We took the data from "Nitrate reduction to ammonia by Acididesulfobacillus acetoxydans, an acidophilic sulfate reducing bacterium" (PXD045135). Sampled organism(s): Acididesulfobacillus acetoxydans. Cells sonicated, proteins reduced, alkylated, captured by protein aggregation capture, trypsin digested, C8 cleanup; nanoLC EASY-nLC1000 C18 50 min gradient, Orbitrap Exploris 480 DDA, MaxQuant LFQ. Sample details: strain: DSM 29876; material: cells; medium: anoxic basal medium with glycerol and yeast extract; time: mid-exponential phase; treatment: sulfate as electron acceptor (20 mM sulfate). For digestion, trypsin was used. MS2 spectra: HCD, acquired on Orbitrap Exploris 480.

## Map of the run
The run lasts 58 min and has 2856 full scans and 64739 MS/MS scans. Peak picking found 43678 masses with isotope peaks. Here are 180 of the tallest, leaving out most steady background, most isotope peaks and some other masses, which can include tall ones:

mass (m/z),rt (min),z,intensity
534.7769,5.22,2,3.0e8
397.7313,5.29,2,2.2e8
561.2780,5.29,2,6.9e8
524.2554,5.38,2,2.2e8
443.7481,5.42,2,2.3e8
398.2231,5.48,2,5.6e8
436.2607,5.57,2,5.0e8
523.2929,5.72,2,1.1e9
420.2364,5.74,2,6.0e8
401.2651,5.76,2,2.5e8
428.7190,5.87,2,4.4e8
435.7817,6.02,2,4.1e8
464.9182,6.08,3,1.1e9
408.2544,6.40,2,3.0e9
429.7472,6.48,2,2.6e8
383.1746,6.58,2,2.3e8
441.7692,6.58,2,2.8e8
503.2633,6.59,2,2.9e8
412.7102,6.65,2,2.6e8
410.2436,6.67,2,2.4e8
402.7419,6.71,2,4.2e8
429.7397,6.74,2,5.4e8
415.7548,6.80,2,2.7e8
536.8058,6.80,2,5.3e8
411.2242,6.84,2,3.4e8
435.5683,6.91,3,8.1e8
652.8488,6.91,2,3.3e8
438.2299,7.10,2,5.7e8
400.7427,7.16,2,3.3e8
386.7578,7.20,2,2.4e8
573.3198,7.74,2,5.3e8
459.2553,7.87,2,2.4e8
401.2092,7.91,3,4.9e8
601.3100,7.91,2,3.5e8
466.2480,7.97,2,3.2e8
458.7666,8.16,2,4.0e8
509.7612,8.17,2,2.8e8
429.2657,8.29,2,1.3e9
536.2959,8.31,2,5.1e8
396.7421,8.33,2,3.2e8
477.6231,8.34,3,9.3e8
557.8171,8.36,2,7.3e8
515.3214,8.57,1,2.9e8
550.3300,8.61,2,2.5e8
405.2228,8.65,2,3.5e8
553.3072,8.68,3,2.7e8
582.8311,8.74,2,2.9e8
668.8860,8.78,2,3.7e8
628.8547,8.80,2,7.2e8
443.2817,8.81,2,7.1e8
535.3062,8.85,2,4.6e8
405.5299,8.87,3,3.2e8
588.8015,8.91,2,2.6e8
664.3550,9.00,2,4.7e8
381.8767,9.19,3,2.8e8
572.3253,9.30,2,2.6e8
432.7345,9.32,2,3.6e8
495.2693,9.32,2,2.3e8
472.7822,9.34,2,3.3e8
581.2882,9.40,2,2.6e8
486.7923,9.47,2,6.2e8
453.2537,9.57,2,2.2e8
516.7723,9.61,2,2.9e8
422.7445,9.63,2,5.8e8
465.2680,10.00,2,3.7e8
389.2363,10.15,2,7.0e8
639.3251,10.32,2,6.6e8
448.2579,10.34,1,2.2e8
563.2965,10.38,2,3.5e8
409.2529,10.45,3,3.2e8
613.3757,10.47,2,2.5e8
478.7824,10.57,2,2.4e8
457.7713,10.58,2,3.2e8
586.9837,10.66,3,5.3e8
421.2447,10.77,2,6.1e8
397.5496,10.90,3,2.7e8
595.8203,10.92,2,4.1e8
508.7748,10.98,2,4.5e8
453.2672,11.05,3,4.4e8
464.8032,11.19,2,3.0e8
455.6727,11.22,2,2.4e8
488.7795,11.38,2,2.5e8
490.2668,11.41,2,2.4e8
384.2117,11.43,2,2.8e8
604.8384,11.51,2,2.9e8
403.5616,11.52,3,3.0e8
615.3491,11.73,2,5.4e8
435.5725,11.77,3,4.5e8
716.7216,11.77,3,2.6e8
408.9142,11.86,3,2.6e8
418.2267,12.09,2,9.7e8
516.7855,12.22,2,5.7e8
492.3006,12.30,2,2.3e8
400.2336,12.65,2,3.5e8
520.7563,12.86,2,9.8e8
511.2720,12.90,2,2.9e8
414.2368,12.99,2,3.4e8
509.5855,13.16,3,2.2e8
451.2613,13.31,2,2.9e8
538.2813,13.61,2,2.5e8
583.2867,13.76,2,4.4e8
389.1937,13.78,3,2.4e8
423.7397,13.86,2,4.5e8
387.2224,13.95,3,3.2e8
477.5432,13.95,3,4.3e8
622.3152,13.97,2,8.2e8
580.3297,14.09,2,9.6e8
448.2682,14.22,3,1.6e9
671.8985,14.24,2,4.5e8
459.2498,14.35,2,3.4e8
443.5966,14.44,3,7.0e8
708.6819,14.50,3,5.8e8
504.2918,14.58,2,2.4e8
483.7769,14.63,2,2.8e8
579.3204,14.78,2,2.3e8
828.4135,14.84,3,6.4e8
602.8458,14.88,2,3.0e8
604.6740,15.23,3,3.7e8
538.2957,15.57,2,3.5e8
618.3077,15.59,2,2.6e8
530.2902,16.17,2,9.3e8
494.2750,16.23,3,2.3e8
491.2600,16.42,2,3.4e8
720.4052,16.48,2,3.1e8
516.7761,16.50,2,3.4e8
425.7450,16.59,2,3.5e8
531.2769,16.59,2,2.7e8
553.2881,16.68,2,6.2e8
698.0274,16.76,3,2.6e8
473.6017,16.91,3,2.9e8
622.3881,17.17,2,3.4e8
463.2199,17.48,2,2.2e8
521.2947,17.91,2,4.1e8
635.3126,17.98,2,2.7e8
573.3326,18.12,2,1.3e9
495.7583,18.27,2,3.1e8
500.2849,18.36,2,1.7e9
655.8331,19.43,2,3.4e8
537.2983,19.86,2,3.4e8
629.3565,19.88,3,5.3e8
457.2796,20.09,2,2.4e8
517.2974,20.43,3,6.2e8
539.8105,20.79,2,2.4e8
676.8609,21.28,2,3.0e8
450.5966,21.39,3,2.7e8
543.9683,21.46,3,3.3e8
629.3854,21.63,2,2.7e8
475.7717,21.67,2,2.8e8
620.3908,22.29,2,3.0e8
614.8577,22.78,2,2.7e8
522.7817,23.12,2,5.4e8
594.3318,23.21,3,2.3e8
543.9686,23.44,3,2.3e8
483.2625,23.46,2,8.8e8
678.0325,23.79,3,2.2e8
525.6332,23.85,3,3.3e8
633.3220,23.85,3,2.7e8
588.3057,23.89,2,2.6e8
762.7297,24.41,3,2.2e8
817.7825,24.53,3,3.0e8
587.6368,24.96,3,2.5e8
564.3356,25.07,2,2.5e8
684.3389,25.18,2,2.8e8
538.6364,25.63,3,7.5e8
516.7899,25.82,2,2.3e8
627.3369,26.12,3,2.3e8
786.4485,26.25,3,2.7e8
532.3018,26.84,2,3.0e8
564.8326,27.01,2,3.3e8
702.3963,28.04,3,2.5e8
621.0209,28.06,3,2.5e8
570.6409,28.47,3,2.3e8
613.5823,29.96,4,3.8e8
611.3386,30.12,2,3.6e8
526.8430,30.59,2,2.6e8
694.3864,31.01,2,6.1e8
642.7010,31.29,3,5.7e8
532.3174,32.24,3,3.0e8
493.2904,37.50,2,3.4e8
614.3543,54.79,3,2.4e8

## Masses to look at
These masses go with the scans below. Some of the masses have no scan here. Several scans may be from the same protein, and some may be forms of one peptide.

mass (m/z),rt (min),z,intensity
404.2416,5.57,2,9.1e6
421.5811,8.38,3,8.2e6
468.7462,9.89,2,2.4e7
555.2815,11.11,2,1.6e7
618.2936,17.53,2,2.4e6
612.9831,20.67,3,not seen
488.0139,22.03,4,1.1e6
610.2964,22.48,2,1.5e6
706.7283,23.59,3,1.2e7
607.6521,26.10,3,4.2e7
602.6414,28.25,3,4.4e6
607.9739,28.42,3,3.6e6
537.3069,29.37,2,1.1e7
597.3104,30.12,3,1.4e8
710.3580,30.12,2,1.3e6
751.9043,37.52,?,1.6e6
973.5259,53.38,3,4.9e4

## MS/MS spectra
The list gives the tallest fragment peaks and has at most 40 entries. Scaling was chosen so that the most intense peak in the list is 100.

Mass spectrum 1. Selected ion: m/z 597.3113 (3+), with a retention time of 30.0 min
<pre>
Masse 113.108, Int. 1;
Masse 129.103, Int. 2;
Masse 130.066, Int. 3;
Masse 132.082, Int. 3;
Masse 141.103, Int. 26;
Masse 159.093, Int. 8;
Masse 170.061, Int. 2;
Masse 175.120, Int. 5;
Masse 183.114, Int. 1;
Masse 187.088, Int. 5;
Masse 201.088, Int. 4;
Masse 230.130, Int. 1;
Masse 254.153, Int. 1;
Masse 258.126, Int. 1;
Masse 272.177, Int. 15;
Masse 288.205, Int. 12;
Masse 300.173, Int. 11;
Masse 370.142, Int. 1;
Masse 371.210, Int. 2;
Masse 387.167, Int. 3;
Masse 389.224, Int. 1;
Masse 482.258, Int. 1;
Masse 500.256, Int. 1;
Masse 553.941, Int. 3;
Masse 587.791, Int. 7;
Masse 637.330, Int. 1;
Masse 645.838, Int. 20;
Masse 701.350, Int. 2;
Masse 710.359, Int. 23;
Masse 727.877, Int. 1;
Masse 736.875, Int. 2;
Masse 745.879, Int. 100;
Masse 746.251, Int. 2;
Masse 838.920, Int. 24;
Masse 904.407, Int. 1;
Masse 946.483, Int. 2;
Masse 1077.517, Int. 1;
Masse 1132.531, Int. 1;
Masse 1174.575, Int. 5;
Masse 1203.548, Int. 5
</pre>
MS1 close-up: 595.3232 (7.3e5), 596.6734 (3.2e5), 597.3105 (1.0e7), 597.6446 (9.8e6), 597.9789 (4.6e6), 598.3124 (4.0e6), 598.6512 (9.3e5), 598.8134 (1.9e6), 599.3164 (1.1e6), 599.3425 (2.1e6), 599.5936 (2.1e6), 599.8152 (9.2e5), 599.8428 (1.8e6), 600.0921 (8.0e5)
Explained peaks:
m/z 745.879: y13(2+)
m/z 838.920: y14(2+)
m/z 710.359: y12(2+)
m/z 645.838: y11(2+)
m/z 272.177: a2
m/z 288.205: y2
m/z 300.173: b2
m/z 159.093: imm W
m/z 587.791: y10-NH3(2+)
m/z 175.120: y1
m/z 1174.575: y10-NH3
m/z 201.088: internal AE
m/z 387.167: internal WAE
m/z 701.350: y12-H2O(2+)
m/z 371.210: b3
m/z 736.875: y13-H2O(2+)
m/z 946.483: y8-NH3
m/z 258.126: internal WA
m/z 637.330: y11-NH3(2+)
m/z 389.224: y6(2+)
m/z 230.130: internal WA-CO
m/z 1077.517: y9-NH3
m/z 482.258: y8(2+)
m/z 500.256: b4
Sequence: IWAEVPMGERFGELR (prob. 99%)
Source protein: 4Fe-4S ferredoxin-type, iron-sulphur binding domain protein (DEACI_0458, A0A8S0W6G6)

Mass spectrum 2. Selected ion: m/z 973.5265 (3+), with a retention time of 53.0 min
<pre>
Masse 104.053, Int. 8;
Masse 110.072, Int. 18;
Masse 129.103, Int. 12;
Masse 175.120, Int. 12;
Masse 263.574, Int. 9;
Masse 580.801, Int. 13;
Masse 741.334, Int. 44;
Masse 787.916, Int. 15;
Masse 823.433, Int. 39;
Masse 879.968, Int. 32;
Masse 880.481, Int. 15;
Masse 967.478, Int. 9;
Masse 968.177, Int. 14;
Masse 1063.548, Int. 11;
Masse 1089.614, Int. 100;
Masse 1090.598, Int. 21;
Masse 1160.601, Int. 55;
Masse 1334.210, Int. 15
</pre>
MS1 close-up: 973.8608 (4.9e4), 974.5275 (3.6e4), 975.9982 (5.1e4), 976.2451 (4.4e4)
Explained peaks:
m/z 1089.614: y19(2+)
m/z 1160.601: y10
m/z 741.334: b6
m/z 823.433: b14(2+)
m/z 879.968: b15(2+)
m/z 110.072: imm H
m/z 1334.210: y23(2+)
m/z 787.916: b13(2+)
m/z 580.801: y10(2+)
m/z 175.120: y1
m/z 1063.548: y9
Sequence: HNQVFDPPRELIQAIPGVEFVELDR (prob. 90%)
Source protein: 4Fe-4S ferredoxin-type, iron-sulphur binding domain protein (DEACI_0458, A0A8S0W6G6)

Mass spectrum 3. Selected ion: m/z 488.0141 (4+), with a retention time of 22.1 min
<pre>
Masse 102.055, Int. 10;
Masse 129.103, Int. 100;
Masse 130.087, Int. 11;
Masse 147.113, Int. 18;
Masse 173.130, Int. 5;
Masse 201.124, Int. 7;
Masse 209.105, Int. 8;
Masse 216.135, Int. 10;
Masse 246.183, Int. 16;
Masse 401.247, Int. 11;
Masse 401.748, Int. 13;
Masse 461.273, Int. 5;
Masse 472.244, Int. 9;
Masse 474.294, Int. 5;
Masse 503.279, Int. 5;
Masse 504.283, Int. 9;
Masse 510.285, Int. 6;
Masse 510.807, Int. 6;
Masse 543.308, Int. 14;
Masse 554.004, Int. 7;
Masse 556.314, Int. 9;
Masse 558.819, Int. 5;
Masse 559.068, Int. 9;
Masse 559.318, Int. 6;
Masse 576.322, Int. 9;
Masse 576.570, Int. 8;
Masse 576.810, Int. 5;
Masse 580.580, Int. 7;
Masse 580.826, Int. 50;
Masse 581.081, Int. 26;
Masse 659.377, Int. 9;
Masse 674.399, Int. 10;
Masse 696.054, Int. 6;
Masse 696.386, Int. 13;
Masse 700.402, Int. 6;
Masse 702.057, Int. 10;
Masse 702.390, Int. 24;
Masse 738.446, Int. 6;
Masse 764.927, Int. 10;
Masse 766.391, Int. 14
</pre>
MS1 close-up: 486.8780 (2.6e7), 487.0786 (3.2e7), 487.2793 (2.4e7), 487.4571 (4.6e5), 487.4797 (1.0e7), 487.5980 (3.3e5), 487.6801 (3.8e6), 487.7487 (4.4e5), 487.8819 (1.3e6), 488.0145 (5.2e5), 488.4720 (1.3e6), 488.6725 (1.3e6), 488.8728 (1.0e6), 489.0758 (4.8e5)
Explained peaks:
m/z 129.103: y1-H2O
m/z 147.113: y1
m/z 130.087: y1-NH3
m/z 216.135: b2
m/z 102.055: imm E
m/z 556.314: b6
Sequence: KSTAPALQWGYNSLERK (prob. 60%)
Source protein: Small ribosomal subunit protein uS12 (rpsL, A0A8S0XAM9), if the peptide is right

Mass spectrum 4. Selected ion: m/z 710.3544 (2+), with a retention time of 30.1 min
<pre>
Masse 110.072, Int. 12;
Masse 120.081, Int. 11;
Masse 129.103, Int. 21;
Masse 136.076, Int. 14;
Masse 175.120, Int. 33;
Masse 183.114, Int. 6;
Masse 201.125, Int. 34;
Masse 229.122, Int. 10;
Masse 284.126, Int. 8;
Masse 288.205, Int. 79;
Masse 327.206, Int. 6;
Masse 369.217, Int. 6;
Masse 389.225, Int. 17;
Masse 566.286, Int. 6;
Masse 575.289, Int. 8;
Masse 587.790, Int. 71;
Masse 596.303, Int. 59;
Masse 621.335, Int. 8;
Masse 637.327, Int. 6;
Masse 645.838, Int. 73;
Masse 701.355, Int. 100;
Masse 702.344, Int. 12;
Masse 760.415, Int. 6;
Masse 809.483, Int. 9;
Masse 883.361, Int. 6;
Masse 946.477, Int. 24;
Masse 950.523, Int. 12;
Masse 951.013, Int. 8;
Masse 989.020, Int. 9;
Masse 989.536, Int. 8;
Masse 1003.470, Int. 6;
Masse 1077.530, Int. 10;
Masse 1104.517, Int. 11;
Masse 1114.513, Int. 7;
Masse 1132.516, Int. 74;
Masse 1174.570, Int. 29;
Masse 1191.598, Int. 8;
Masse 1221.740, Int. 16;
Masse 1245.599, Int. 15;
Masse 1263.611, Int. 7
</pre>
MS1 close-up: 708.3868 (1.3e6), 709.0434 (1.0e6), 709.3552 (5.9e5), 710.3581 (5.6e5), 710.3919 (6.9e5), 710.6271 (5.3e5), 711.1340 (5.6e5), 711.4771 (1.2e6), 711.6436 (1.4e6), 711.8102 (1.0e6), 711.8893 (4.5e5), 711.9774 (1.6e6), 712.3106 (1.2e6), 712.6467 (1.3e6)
Compared with scan 1, the neutral mass is about 370.22 Da lighter. The two peak together, so the shorter may have broken off the longer in the ion source. The peaks in common include that scan's y1, y2, y6(2+) and y11(2+).
Explained peaks:
m/z 701.355: parent-H2O(2+)
m/z 288.205: y2
m/z 1132.516: b10
m/z 645.838: y11(2+)
m/z 587.790: y10-NH3(2+)
m/z 596.303: y10(2+)
m/z 201.125: a2
m/z 175.120: y1
m/z 1174.570: y10-NH3
m/z 946.477: y8-NH3
m/z 389.225: y6(2+)
m/z 1245.599: b11
m/z 120.081: imm F
m/z 1104.517: a10
m/z 1077.530: y9-NH3
m/z 229.122: b2
m/z 621.335: y5
m/z 1191.598: y10
m/z 1114.513: b10-H2O
m/z 1003.470: b9
m/z 760.415: y6-NH3
m/z 637.327: y11-NH3(2+)
Sequence: EVPMGERFGELR (prob. 90%)
Source protein: 4Fe-4S ferredoxin-type, iron-sulphur binding domain protein (DEACI_0458, A0A8S0W6G6)

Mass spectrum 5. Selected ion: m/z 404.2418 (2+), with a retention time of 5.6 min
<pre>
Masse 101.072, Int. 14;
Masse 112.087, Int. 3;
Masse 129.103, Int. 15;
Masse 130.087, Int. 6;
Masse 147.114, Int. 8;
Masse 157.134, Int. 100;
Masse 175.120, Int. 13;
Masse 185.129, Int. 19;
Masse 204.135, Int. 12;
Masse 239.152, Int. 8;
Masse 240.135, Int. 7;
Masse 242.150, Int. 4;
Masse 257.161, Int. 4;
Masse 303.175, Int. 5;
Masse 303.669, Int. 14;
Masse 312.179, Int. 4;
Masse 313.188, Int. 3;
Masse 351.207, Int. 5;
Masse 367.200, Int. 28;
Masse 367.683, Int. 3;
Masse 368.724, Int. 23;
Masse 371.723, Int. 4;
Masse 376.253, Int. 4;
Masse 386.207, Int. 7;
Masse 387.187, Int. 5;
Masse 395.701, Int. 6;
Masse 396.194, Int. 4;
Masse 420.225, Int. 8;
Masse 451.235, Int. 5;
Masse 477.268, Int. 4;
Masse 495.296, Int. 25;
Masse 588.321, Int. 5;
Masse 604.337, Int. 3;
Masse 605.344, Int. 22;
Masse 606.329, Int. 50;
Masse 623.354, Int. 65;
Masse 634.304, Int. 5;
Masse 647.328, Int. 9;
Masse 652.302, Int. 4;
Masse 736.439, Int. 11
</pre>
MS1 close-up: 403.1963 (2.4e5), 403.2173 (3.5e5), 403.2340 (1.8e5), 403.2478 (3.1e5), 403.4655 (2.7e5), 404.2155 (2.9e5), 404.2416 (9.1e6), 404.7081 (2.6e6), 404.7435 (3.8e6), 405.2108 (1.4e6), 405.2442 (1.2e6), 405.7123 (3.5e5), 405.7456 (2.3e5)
Explained peaks:
m/z 157.134: a2
m/z 623.354: y5
m/z 606.329: y5-NH3
m/z 367.200: y3
m/z 495.296: y4
m/z 368.724: y6(2+)
m/z 185.129: b2
m/z 129.103: y1-H2O
m/z 101.072: imm Q
m/z 303.669: y5-NH3(2+)
m/z 204.135: y2
m/z 736.439: y6
m/z 420.225: internal QKY
m/z 147.114: y1
m/z 130.087: y1-NH3
m/z 242.150: internal LQ
m/z 312.179: y5(2+)
m/z 257.161: internal QK
m/z 313.188: b3
Sequence: ALQKYGK (prob. 99%)
Source protein: Glutathione-binding protein GsiB (DEACI_1382, A0A8S0WN53)

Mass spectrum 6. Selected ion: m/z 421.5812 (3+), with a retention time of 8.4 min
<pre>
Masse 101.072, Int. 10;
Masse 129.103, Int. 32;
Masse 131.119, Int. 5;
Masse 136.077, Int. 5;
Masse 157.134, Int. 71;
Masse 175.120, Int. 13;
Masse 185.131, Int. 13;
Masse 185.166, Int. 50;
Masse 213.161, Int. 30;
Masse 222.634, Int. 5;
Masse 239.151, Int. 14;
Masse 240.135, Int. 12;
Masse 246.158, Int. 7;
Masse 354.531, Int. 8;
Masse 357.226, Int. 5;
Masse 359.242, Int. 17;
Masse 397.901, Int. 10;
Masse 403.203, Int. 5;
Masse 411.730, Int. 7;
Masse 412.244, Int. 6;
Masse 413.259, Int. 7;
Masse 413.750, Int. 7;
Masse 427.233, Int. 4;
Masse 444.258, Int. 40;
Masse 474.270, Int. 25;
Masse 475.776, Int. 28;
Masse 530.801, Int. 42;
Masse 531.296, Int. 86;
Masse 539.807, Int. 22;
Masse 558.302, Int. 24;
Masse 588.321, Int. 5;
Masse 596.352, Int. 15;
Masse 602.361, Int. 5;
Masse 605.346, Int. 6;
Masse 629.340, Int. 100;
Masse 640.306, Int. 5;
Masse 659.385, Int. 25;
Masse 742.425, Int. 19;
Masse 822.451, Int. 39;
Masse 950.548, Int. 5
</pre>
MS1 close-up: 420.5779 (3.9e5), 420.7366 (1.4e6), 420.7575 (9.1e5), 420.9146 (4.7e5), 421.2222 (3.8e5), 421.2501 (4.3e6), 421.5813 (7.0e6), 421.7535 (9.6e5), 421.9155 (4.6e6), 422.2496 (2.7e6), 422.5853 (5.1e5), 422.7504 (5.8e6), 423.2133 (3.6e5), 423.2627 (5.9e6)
Relative to scan 5, the neutral mass is about 455.25 Da heavier. The peaks in common include scan 5's b2. Shifted by that mass, divided by the ion's charge: scan 5's y1 to 602.361 (y5 here), y2 to 659.385 (y6 here), y3 to 822.451 (y7 here), y4 to 950.548 (y8 here), y5(2+) to 539.807 (y9(2+) here).
Explained peaks:
m/z 531.296: y9-NH3(2+)
m/z 157.134: a2
m/z 530.801: y9-H2O(2+)
m/z 822.451: y7
m/z 475.776: y8(2+)
m/z 659.385: y6
m/z 474.270: y4
m/z 539.807: y9(2+)
m/z 359.242: y3
m/z 596.352: y10(2+)
m/z 185.131: b2
m/z 175.120: y1
m/z 101.072: imm Q
m/z 397.901: y10(3+)
m/z 246.158: y2
m/z 411.730: y7(2+)
m/z 602.361: y5
m/z 950.548: y8
m/z 136.077: imm Y
Sequence: ALQKYGKDIAR (prob. 99%)
Source protein: Glutathione-binding protein GsiB (DEACI_1382, A0A8S0WN53)

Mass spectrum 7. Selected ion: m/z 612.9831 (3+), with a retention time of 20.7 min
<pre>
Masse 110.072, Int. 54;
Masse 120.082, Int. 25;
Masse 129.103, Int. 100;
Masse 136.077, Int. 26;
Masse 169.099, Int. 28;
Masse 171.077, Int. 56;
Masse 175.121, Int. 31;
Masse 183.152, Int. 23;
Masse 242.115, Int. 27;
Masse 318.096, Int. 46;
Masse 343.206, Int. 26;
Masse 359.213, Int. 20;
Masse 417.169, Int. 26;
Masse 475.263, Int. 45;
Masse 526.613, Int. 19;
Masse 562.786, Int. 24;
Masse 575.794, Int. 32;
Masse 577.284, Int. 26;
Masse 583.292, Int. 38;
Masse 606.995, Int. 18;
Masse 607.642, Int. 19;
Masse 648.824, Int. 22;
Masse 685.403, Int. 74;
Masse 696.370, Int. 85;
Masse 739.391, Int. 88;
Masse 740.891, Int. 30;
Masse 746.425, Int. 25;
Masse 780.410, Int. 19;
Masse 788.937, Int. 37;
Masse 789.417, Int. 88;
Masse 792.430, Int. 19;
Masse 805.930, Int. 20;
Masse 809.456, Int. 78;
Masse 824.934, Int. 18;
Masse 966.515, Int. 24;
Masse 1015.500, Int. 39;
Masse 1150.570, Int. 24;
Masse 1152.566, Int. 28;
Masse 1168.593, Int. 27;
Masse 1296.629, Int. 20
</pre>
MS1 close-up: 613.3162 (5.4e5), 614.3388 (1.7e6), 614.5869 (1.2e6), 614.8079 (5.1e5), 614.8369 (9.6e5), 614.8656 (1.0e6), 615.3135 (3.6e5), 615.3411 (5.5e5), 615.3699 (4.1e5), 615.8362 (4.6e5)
Explained peaks:
m/z 129.103: y1-H2O
m/z 789.417: y13(2+)
m/z 696.370: y11-H2O(2+)
m/z 171.077: b2-H2O
m/z 575.794: y9-H2O(2+)
m/z 740.891: y12(2+)
m/z 1168.593: y9
m/z 242.115: b3-H2O
m/z 136.077: imm Y
m/z 746.425: y6
m/z 1150.570: y9-H2O
m/z 966.515: y8
m/z 648.824: y10(2+)
m/z 526.613: y13(3+)
m/z 780.410: y13-H2O(2+)
m/z 824.934: y14(2+)
Sequence: STAPALQW[+15.9949]GYNSLERK (prob. 40%)
Source protein: Small ribosomal subunit protein uS12 (rpsL, A0A8S0XAM9), if the peptide is right

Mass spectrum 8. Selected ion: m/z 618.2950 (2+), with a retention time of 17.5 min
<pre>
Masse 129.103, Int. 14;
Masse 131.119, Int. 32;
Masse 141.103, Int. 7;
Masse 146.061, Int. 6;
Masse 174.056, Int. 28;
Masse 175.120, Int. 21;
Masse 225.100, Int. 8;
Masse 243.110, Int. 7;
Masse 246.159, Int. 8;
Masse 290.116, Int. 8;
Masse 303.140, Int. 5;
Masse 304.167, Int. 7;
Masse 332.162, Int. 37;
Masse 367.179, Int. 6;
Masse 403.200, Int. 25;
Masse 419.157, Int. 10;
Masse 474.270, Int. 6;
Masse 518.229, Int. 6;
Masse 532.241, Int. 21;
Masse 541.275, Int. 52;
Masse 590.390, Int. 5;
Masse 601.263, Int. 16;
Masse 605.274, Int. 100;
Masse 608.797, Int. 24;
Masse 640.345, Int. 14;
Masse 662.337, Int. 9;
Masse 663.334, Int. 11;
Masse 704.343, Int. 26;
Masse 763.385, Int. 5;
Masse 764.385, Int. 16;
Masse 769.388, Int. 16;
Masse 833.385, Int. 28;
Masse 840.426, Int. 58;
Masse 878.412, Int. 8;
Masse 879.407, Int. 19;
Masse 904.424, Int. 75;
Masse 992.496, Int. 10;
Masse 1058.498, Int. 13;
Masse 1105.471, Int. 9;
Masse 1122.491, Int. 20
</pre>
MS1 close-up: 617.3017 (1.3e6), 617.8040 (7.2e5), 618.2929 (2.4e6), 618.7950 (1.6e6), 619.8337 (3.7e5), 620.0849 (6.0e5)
Explained peaks:
m/z 605.274: y5
m/z 904.424: y8
m/z 840.426: y8-CH4SO
m/z 541.275: y5-CH4SO
m/z 332.162: b2
m/z 833.385: y7
m/z 704.343: y6
m/z 403.200: b3
m/z 175.120: y1
m/z 532.241: b4
m/z 1122.491: y9
m/z 769.388: y7-CH4SO
m/z 640.345: y6-CH4SO
m/z 1058.498: y9-CH4SO
m/z 419.157: internal W[+31.9898]AE
m/z 1105.471: y9-NH3
m/z 290.116: internal W[+31.9898]A
m/z 304.167: y2
m/z 518.229: internal W[+31.9898]AEV
m/z 303.140: y5(2+)
Sequence: IW[+31.9898]AEVPM[+15.9949]GER (prob. 85%)
Source protein: 4Fe-4S ferredoxin-type, iron-sulphur binding domain protein (DEACI_0458, A0A8S0W6G6)

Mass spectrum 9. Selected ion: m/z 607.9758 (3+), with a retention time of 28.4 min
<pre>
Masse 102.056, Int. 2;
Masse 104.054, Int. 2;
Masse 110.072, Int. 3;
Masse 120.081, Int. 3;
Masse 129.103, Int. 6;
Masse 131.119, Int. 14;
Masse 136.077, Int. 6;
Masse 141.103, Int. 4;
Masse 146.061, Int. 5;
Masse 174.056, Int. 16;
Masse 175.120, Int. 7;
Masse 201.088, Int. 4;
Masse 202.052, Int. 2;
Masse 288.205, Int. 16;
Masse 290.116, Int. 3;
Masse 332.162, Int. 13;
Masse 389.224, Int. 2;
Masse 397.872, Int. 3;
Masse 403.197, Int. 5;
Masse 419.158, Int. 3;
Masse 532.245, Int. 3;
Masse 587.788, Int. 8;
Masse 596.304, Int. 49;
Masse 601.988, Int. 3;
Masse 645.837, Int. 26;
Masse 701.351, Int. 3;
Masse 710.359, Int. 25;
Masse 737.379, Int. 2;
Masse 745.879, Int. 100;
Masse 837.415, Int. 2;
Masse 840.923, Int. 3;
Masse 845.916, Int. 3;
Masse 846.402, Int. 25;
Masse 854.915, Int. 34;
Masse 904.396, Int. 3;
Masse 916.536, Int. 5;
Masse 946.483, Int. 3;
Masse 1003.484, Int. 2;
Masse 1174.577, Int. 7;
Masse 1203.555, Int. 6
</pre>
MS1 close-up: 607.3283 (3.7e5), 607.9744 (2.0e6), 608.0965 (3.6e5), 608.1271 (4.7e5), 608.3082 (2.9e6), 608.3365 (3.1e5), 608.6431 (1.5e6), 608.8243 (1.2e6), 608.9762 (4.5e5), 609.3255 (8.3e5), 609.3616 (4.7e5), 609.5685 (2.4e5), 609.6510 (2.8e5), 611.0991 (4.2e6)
Relative to scan 1, this peptide measures about 31.99 Da heavier. The peaks in common include that scan's y1, y2, y6(2+), y11(2+), y12(2+) and y13(2+). Moved by the same mass, divided by the ion's charge: scan 1's b2 to 332.162, b3 to 403.197, b4 to 532.245, y14(2+) to 854.915.
Explained peaks:
m/z 745.879: y13(2+)
m/z 596.304: y10(2+)
m/z 854.915: y14(2+)
m/z 645.837: y11(2+)
m/z 710.359: y12(2+)
m/z 846.402: y14-NH3(2+)
m/z 288.205: y2
m/z 332.162: b2
m/z 587.788: y10-NH3(2+)
m/z 175.120: y1
m/z 1174.577: y10-NH3
m/z 403.197: b3
m/z 201.088: internal AE
m/z 419.158: internal W[+31.9898]AE
m/z 845.916: y14-H2O(2+)
m/z 290.116: internal W[+31.9898]A
m/z 532.245: b4
m/z 701.351: y12-H2O(2+)
m/z 946.483: y8-NH3
m/z 120.081: imm F
m/z 102.056: imm E
m/z 389.224: y6(2+)
m/z 104.054: imm M
Sequence: IW[+31.9898]AEVPMGERFGELR (prob. 90%)
Source protein: 4Fe-4S ferredoxin-type, iron-sulphur binding domain protein (DEACI_0458, A0A8S0W6G6)

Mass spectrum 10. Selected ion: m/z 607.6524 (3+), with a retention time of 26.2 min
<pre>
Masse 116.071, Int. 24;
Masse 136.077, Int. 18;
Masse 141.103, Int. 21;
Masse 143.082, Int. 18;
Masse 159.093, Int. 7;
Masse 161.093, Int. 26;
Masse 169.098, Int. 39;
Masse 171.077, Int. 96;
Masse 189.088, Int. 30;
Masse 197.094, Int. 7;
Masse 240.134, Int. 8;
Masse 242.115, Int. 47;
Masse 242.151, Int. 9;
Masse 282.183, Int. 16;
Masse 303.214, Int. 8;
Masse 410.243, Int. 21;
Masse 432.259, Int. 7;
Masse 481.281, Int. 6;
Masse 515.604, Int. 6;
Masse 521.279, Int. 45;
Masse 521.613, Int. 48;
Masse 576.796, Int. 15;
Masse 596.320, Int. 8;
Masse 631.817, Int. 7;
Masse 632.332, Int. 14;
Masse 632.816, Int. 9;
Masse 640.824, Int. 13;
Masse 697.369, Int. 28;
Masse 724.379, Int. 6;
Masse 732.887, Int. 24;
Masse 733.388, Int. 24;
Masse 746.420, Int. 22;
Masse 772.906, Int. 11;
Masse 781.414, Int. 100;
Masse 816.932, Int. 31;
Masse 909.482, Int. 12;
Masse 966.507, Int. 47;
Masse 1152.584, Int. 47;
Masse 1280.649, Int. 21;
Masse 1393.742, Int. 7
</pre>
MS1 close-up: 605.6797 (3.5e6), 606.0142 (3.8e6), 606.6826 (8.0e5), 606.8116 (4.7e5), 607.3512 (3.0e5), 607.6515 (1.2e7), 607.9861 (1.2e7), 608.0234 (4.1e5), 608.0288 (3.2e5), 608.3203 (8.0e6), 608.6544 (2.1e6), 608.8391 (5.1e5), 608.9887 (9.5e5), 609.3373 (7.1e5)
Explained peaks:
m/z 781.414: y13(2+)
m/z 171.077: b2-H2O
m/z 521.613: y13(3+) iso1
m/z 966.507: y8
m/z 242.115: b3-H2O
m/z 1152.584: y9
m/z 521.279: y13(3+)
m/z 169.098: internal AP
m/z 816.932: y14(2+)
m/z 189.088: b2
m/z 697.369: y11(2+)
m/z 161.093: a2
m/z 733.388: y12(2+) iso1
m/z 732.887: y12(2+)
m/z 746.420: y6
m/z 410.243: internal PALQ
m/z 1280.649: y10
m/z 141.103: internal AP-CO
m/z 136.077: imm Y
m/z 282.183: internal PAL
m/z 576.796: y9(2+)
m/z 640.824: y10(2+)
m/z 909.482: y7
m/z 772.906: y13-NH3(2+)
m/z 242.151: internal LQ
m/z 240.134: internal APA
m/z 596.320: internal PALQW
m/z 303.214: y2
m/z 432.259: y3
m/z 159.093: imm W
m/z 631.817: y10-H2O(2+)
m/z 724.379: y12-NH3(2+)
Sequence: STAPALQWGYNSLERK (prob. 99%)
Source protein: Small ribosomal subunit protein uS12 (rpsL, A0A8S0XAM9)

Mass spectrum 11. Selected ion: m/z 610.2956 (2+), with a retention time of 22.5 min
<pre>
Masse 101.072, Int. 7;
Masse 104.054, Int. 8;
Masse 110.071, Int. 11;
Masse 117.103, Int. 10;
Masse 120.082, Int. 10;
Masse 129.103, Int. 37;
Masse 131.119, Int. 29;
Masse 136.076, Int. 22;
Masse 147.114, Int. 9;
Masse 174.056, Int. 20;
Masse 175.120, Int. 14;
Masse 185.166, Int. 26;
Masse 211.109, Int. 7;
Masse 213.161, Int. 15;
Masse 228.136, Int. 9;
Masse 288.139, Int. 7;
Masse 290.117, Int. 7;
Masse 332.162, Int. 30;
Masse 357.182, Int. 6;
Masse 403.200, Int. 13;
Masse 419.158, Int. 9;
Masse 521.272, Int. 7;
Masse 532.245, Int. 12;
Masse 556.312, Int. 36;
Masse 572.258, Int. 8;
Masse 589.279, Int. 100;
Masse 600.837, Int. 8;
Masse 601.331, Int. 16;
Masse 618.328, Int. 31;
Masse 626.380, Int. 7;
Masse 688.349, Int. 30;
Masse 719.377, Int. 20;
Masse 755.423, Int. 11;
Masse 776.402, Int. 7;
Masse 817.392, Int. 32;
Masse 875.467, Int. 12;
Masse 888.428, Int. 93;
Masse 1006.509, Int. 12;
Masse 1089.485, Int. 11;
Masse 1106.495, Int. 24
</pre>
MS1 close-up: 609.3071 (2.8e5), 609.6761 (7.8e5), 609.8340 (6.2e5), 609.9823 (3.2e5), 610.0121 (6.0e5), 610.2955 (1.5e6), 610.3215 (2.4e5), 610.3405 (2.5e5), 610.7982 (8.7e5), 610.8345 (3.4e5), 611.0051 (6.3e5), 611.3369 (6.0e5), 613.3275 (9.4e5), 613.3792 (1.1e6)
Against scan 8, the neutral mass is about 16.00 Da lighter. The peaks in common include scan 8's b2, b3, b4 and y1. Shifted by that mass: that scan's y5 to 589.279, y6 to 688.349, y7 to 817.392, y8 to 888.428, y9 to 1106.495.
Explained peaks:
m/z 589.279: y5
m/z 888.428: y8
m/z 817.392: y7
m/z 332.162: b2
m/z 688.349: y6
m/z 1106.495: y9
m/z 175.120: y1
m/z 403.200: b3
m/z 532.245: b4
m/z 419.158: internal W[+31.9898]AE
m/z 572.258: y5-NH3
m/z 104.054: imm M
m/z 290.117: internal W[+31.9898]A
Sequence: IW[+31.9898]AEVPMGER (prob. 90%)
Source protein: 4Fe-4S ferredoxin-type, iron-sulphur binding domain protein (DEACI_0458, A0A8S0W6G6)

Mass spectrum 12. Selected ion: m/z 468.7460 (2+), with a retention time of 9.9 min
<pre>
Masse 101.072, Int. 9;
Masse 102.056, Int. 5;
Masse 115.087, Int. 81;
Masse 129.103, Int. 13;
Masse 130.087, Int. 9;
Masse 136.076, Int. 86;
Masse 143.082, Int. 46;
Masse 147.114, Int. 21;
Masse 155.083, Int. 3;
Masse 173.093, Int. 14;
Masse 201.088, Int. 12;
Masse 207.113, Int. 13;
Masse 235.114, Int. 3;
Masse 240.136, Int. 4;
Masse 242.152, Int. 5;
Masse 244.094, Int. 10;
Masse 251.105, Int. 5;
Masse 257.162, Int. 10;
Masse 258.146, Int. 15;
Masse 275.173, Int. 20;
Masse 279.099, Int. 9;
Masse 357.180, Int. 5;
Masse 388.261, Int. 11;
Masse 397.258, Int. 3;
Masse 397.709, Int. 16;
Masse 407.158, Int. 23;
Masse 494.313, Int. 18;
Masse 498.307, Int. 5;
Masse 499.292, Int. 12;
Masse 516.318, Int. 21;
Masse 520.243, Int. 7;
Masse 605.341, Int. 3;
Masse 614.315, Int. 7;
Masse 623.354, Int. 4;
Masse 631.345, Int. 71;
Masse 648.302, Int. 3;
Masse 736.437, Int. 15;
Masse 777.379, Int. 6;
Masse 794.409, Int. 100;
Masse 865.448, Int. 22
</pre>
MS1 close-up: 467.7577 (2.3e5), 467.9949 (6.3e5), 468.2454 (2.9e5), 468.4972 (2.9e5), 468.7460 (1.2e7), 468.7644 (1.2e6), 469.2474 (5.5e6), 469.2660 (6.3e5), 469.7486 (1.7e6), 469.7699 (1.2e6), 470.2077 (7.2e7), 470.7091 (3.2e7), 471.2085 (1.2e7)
Explained peaks:
m/z 794.409: y6
m/z 136.076: imm Y
m/z 115.087: a2
m/z 631.345: y5
m/z 143.082: b2
m/z 407.158: internal YDQ
m/z 865.448: y7
m/z 516.318: y4
m/z 147.114: y1
m/z 275.173: y2
m/z 397.709: y6(2+)
m/z 258.146: y2-NH3
m/z 129.103: y1-H2O
m/z 499.292: y4-NH3
m/z 388.261: y3
m/z 257.162: y2-H2O
m/z 244.094: internal DQ
m/z 101.072: imm Q
m/z 279.099: internal YD
m/z 130.087: y1-NH3
m/z 614.315: y5-NH3
m/z 520.243: internal YDQI
m/z 777.379: y6-NH3
m/z 357.180: internal DQI
m/z 498.307: y4-H2O
m/z 242.152: internal QI
m/z 251.105: internal YD-CO
Sequence: AAYDQIQK (prob. 99%)
Source protein: Glutathione-binding protein GsiB (DEACI_1382, A0A8S0WN53)
Probably mixed in: AEIEPHLK, charge 2, m/z 468.76; its peaks: b2 201.088, y3 397.258, y4 494.313, y5 623.354, y6 736.437

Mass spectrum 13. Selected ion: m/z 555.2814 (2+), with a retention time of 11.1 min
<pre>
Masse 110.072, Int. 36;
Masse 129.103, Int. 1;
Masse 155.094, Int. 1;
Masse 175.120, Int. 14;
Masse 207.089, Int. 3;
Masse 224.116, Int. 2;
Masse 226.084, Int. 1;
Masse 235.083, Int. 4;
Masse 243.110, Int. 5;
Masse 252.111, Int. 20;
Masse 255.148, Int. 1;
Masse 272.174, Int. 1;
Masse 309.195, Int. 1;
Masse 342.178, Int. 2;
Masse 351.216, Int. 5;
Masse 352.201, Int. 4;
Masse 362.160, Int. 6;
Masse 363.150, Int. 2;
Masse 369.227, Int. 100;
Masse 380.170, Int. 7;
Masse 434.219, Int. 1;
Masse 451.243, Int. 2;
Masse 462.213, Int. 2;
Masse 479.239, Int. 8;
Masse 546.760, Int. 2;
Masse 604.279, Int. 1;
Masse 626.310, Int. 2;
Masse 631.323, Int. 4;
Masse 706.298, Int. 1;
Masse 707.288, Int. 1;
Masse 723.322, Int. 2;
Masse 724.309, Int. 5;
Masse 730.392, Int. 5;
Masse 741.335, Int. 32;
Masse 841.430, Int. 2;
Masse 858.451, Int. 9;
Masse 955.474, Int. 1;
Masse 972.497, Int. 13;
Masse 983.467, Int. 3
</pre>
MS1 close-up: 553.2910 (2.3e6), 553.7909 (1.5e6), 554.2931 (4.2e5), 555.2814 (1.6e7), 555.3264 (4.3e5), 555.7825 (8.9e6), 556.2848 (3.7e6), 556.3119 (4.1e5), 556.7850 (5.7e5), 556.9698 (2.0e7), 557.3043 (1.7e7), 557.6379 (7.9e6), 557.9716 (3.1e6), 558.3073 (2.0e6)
Explained peaks:
m/z 369.227: y3
m/z 110.072: imm H
m/z 741.335: b6
m/z 252.111: b2
m/z 175.120: y1
m/z 972.497: y8
m/z 858.451: y7
m/z 479.239: b4
m/z 380.170: b3
m/z 362.160: b3-H2O
m/z 243.110: internal NQ
m/z 351.216: y3-H2O
m/z 724.309: b6-NH3
m/z 730.392: y6
m/z 352.201: y3-NH3
m/z 631.323: y5
m/z 235.083: b2-NH3
m/z 626.310: b5
m/z 451.243: a4
m/z 723.322: b6-H2O
m/z 342.178: internal NQV
m/z 224.116: a2
m/z 462.213: b4-NH3
m/z 841.430: y7-NH3
m/z 272.174: y2
m/z 955.474: y8-NH3
m/z 255.148: y2-NH3
Sequence: HNQVFDPPR (prob. 99%)
Source protein: 4Fe-4S ferredoxin-type, iron-sulphur binding domain protein (DEACI_0458, A0A8S0W6G6)

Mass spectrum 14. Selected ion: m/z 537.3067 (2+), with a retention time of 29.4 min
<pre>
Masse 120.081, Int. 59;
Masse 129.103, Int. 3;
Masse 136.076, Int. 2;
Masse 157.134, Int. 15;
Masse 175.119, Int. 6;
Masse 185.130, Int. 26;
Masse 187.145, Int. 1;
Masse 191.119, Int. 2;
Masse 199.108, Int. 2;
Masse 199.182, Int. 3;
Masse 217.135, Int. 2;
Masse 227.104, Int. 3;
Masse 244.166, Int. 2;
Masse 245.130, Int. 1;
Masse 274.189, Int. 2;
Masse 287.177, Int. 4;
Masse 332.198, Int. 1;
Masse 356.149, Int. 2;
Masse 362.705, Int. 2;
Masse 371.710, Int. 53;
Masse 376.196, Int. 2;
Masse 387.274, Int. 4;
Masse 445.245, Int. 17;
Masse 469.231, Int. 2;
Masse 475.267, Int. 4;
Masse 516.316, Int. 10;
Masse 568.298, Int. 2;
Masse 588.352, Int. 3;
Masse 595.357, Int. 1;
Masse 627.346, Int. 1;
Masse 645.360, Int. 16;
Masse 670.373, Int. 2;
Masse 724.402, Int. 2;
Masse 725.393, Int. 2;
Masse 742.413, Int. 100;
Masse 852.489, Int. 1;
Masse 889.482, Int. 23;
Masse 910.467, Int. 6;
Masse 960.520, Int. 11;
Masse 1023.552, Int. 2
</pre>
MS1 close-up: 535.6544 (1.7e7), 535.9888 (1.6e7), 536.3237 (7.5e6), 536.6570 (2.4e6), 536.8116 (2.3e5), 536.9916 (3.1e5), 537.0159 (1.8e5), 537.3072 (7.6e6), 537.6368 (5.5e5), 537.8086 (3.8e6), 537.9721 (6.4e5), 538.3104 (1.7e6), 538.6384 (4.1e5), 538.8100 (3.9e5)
Explained peaks:
m/z 742.413: y6
m/z 120.081: imm F
m/z 371.710: y6(2+)
m/z 185.130: b2
m/z 889.482: y7
m/z 445.245: y7(2+)
m/z 645.360: y5
m/z 157.134: a2
m/z 960.520: y8
m/z 516.316: y4
m/z 175.119: y1
m/z 387.274: y3
m/z 227.104: internal PE
m/z 469.231: internal PEEL
m/z 724.402: y6-H2O
m/z 217.135: internal FP-CO
m/z 725.393: y6-NH3
m/z 199.108: internal PE-CO
m/z 356.149: internal PEE
m/z 362.705: y6-H2O(2+)
m/z 274.189: y2
m/z 568.298: internal PEELV
m/z 245.130: internal FP
m/z 332.198: b3
m/z 627.346: y5-H2O
Sequence: LAFPEELVR (prob. 99%)
Source protein: 4Fe-4S ferredoxin-type, iron-sulphur binding domain protein (DEACI_0458, A0A8S0W6G6)
Probably mixed in: RPELVEADIIVSGGR, charge 3, m/z 537.64; its peaks: y4 376.196, y5 475.267, y6 588.352, b5 595.357, b8 910.467, b9 1023.552

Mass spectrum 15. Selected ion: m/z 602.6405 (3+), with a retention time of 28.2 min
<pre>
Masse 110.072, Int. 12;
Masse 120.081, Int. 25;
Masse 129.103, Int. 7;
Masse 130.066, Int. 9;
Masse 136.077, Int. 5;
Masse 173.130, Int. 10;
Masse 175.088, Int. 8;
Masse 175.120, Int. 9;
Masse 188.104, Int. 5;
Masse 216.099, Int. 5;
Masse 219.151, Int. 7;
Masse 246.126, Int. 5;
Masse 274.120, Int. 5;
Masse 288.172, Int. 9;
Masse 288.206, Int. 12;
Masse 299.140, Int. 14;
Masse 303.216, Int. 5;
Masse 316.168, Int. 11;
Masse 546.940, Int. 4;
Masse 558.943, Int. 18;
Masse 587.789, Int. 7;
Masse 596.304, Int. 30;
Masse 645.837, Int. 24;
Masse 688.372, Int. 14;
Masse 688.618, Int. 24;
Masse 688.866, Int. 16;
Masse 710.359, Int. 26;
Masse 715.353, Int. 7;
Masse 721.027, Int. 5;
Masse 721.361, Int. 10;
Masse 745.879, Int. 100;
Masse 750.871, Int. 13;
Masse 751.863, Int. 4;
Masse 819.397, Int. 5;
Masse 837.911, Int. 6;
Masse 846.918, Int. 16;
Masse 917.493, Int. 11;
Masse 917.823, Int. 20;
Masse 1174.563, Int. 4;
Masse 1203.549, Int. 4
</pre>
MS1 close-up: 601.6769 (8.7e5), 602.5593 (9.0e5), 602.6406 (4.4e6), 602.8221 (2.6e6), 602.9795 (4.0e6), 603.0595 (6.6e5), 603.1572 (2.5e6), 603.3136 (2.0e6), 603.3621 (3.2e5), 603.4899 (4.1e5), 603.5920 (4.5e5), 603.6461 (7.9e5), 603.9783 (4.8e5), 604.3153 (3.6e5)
Against scan 1, the neutral mass is about 15.99 Da heavier. Recurring here: that scan's y1, y2, y11(2+), y12(2+) and y13(2+). Shifted by that mass, divided by the ion's charge: scan 1's b2 to 316.168, y14(2+) to 846.918.
Explained peaks:
m/z 745.879: y13(2+)
m/z 596.304: y10(2+)
m/z 710.359: y12(2+)
m/z 120.081: imm F
m/z 645.837: y11(2+)
m/z 846.918: y14(2+)
m/z 288.206: y2
m/z 316.168: b2
m/z 288.172: a2
m/z 175.120: y1
m/z 587.789: y10-NH3(2+)
m/z 837.911: y14-H2O(2+)
m/z 274.120: internal W[+15.9949]A
m/z 246.126: internal W[+15.9949]A-CO
Sequence: IW[+15.9949]AEVPMGERFGELR (prob. 90%)
Source protein: 4Fe-4S ferredoxin-type, iron-sulphur binding domain protein (DEACI_0458, A0A8S0W6G6)

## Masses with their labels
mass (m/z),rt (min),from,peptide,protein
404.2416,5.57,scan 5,ALQKYGK,Glutathione-binding protein GsiB (A0A8S0WN53)
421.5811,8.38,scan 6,ALQKYGKDIAR,Glutathione-binding protein GsiB (A0A8S0WN53)
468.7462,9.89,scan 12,AAYDQIQK,Glutathione-binding protein GsiB (A0A8S0WN53)
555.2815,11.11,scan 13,HNQVFDPPR,"4Fe-4S ferredoxin-type, iron-sulphur binding domain protein (A0A8S0W6G6)"
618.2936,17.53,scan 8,IW[+31.9898]AEVPM[+15.9949]GER,"4Fe-4S ferredoxin-type, iron-sulphur binding domain protein (A0A8S0W6G6)"
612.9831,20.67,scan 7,STAPALQW[+15.9949]GYNSLERK (only a guess),"rpsL, if the peptide is right"
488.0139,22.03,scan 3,KSTAPALQWGYNSLERK (uncertain),"rpsL, if the peptide is right"
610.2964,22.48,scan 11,IW[+31.9898]AEVPMGER,"4Fe-4S ferredoxin-type, iron-sulphur binding domain protein (A0A8S0W6G6)"
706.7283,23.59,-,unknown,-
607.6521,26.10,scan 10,STAPALQWGYNSLERK,rpsL
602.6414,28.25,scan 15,IW[+15.9949]AEVPMGERFGELR,"4Fe-4S ferredoxin-type, iron-sulphur binding domain protein (A0A8S0W6G6)"
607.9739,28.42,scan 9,IW[+31.9898]AEVPMGERFGELR,"4Fe-4S ferredoxin-type, iron-sulphur binding domain protein (A0A8S0W6G6)"
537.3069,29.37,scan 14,LAFPEELVR,"4Fe-4S ferredoxin-type, iron-sulphur binding domain protein (A0A8S0W6G6)"
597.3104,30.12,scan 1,IWAEVPMGERFGELR,"4Fe-4S ferredoxin-type, iron-sulphur binding domain protein (A0A8S0W6G6)"
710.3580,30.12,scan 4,EVPMGERFGELR,"4Fe-4S ferredoxin-type, iron-sulphur binding domain protein (A0A8S0W6G6)"
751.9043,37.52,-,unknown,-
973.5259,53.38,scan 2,HNQVFDPPRELIQAIPGVEFVELDR,"4Fe-4S ferredoxin-type, iron-sulphur binding domain protein (A0A8S0W6G6)"

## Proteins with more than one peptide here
- Scans 1, 2, 4, 8, 9, 11, 13, 14 and 15: 6 peptides of 4Fe-4S ferredoxin-type, iron-sulphur binding domain protein (DEACI_0458, A0A8S0W6G6). These scans cover residues 264-272, 285-309 and 324-338 of its 390 residues.
- Scans 5, 6 and 12: 3 peptides of Glutathione-binding protein GsiB (DEACI_1382, A0A8S0WN53). These scans cover residues 183-193 and 475-482 of its 526 residues.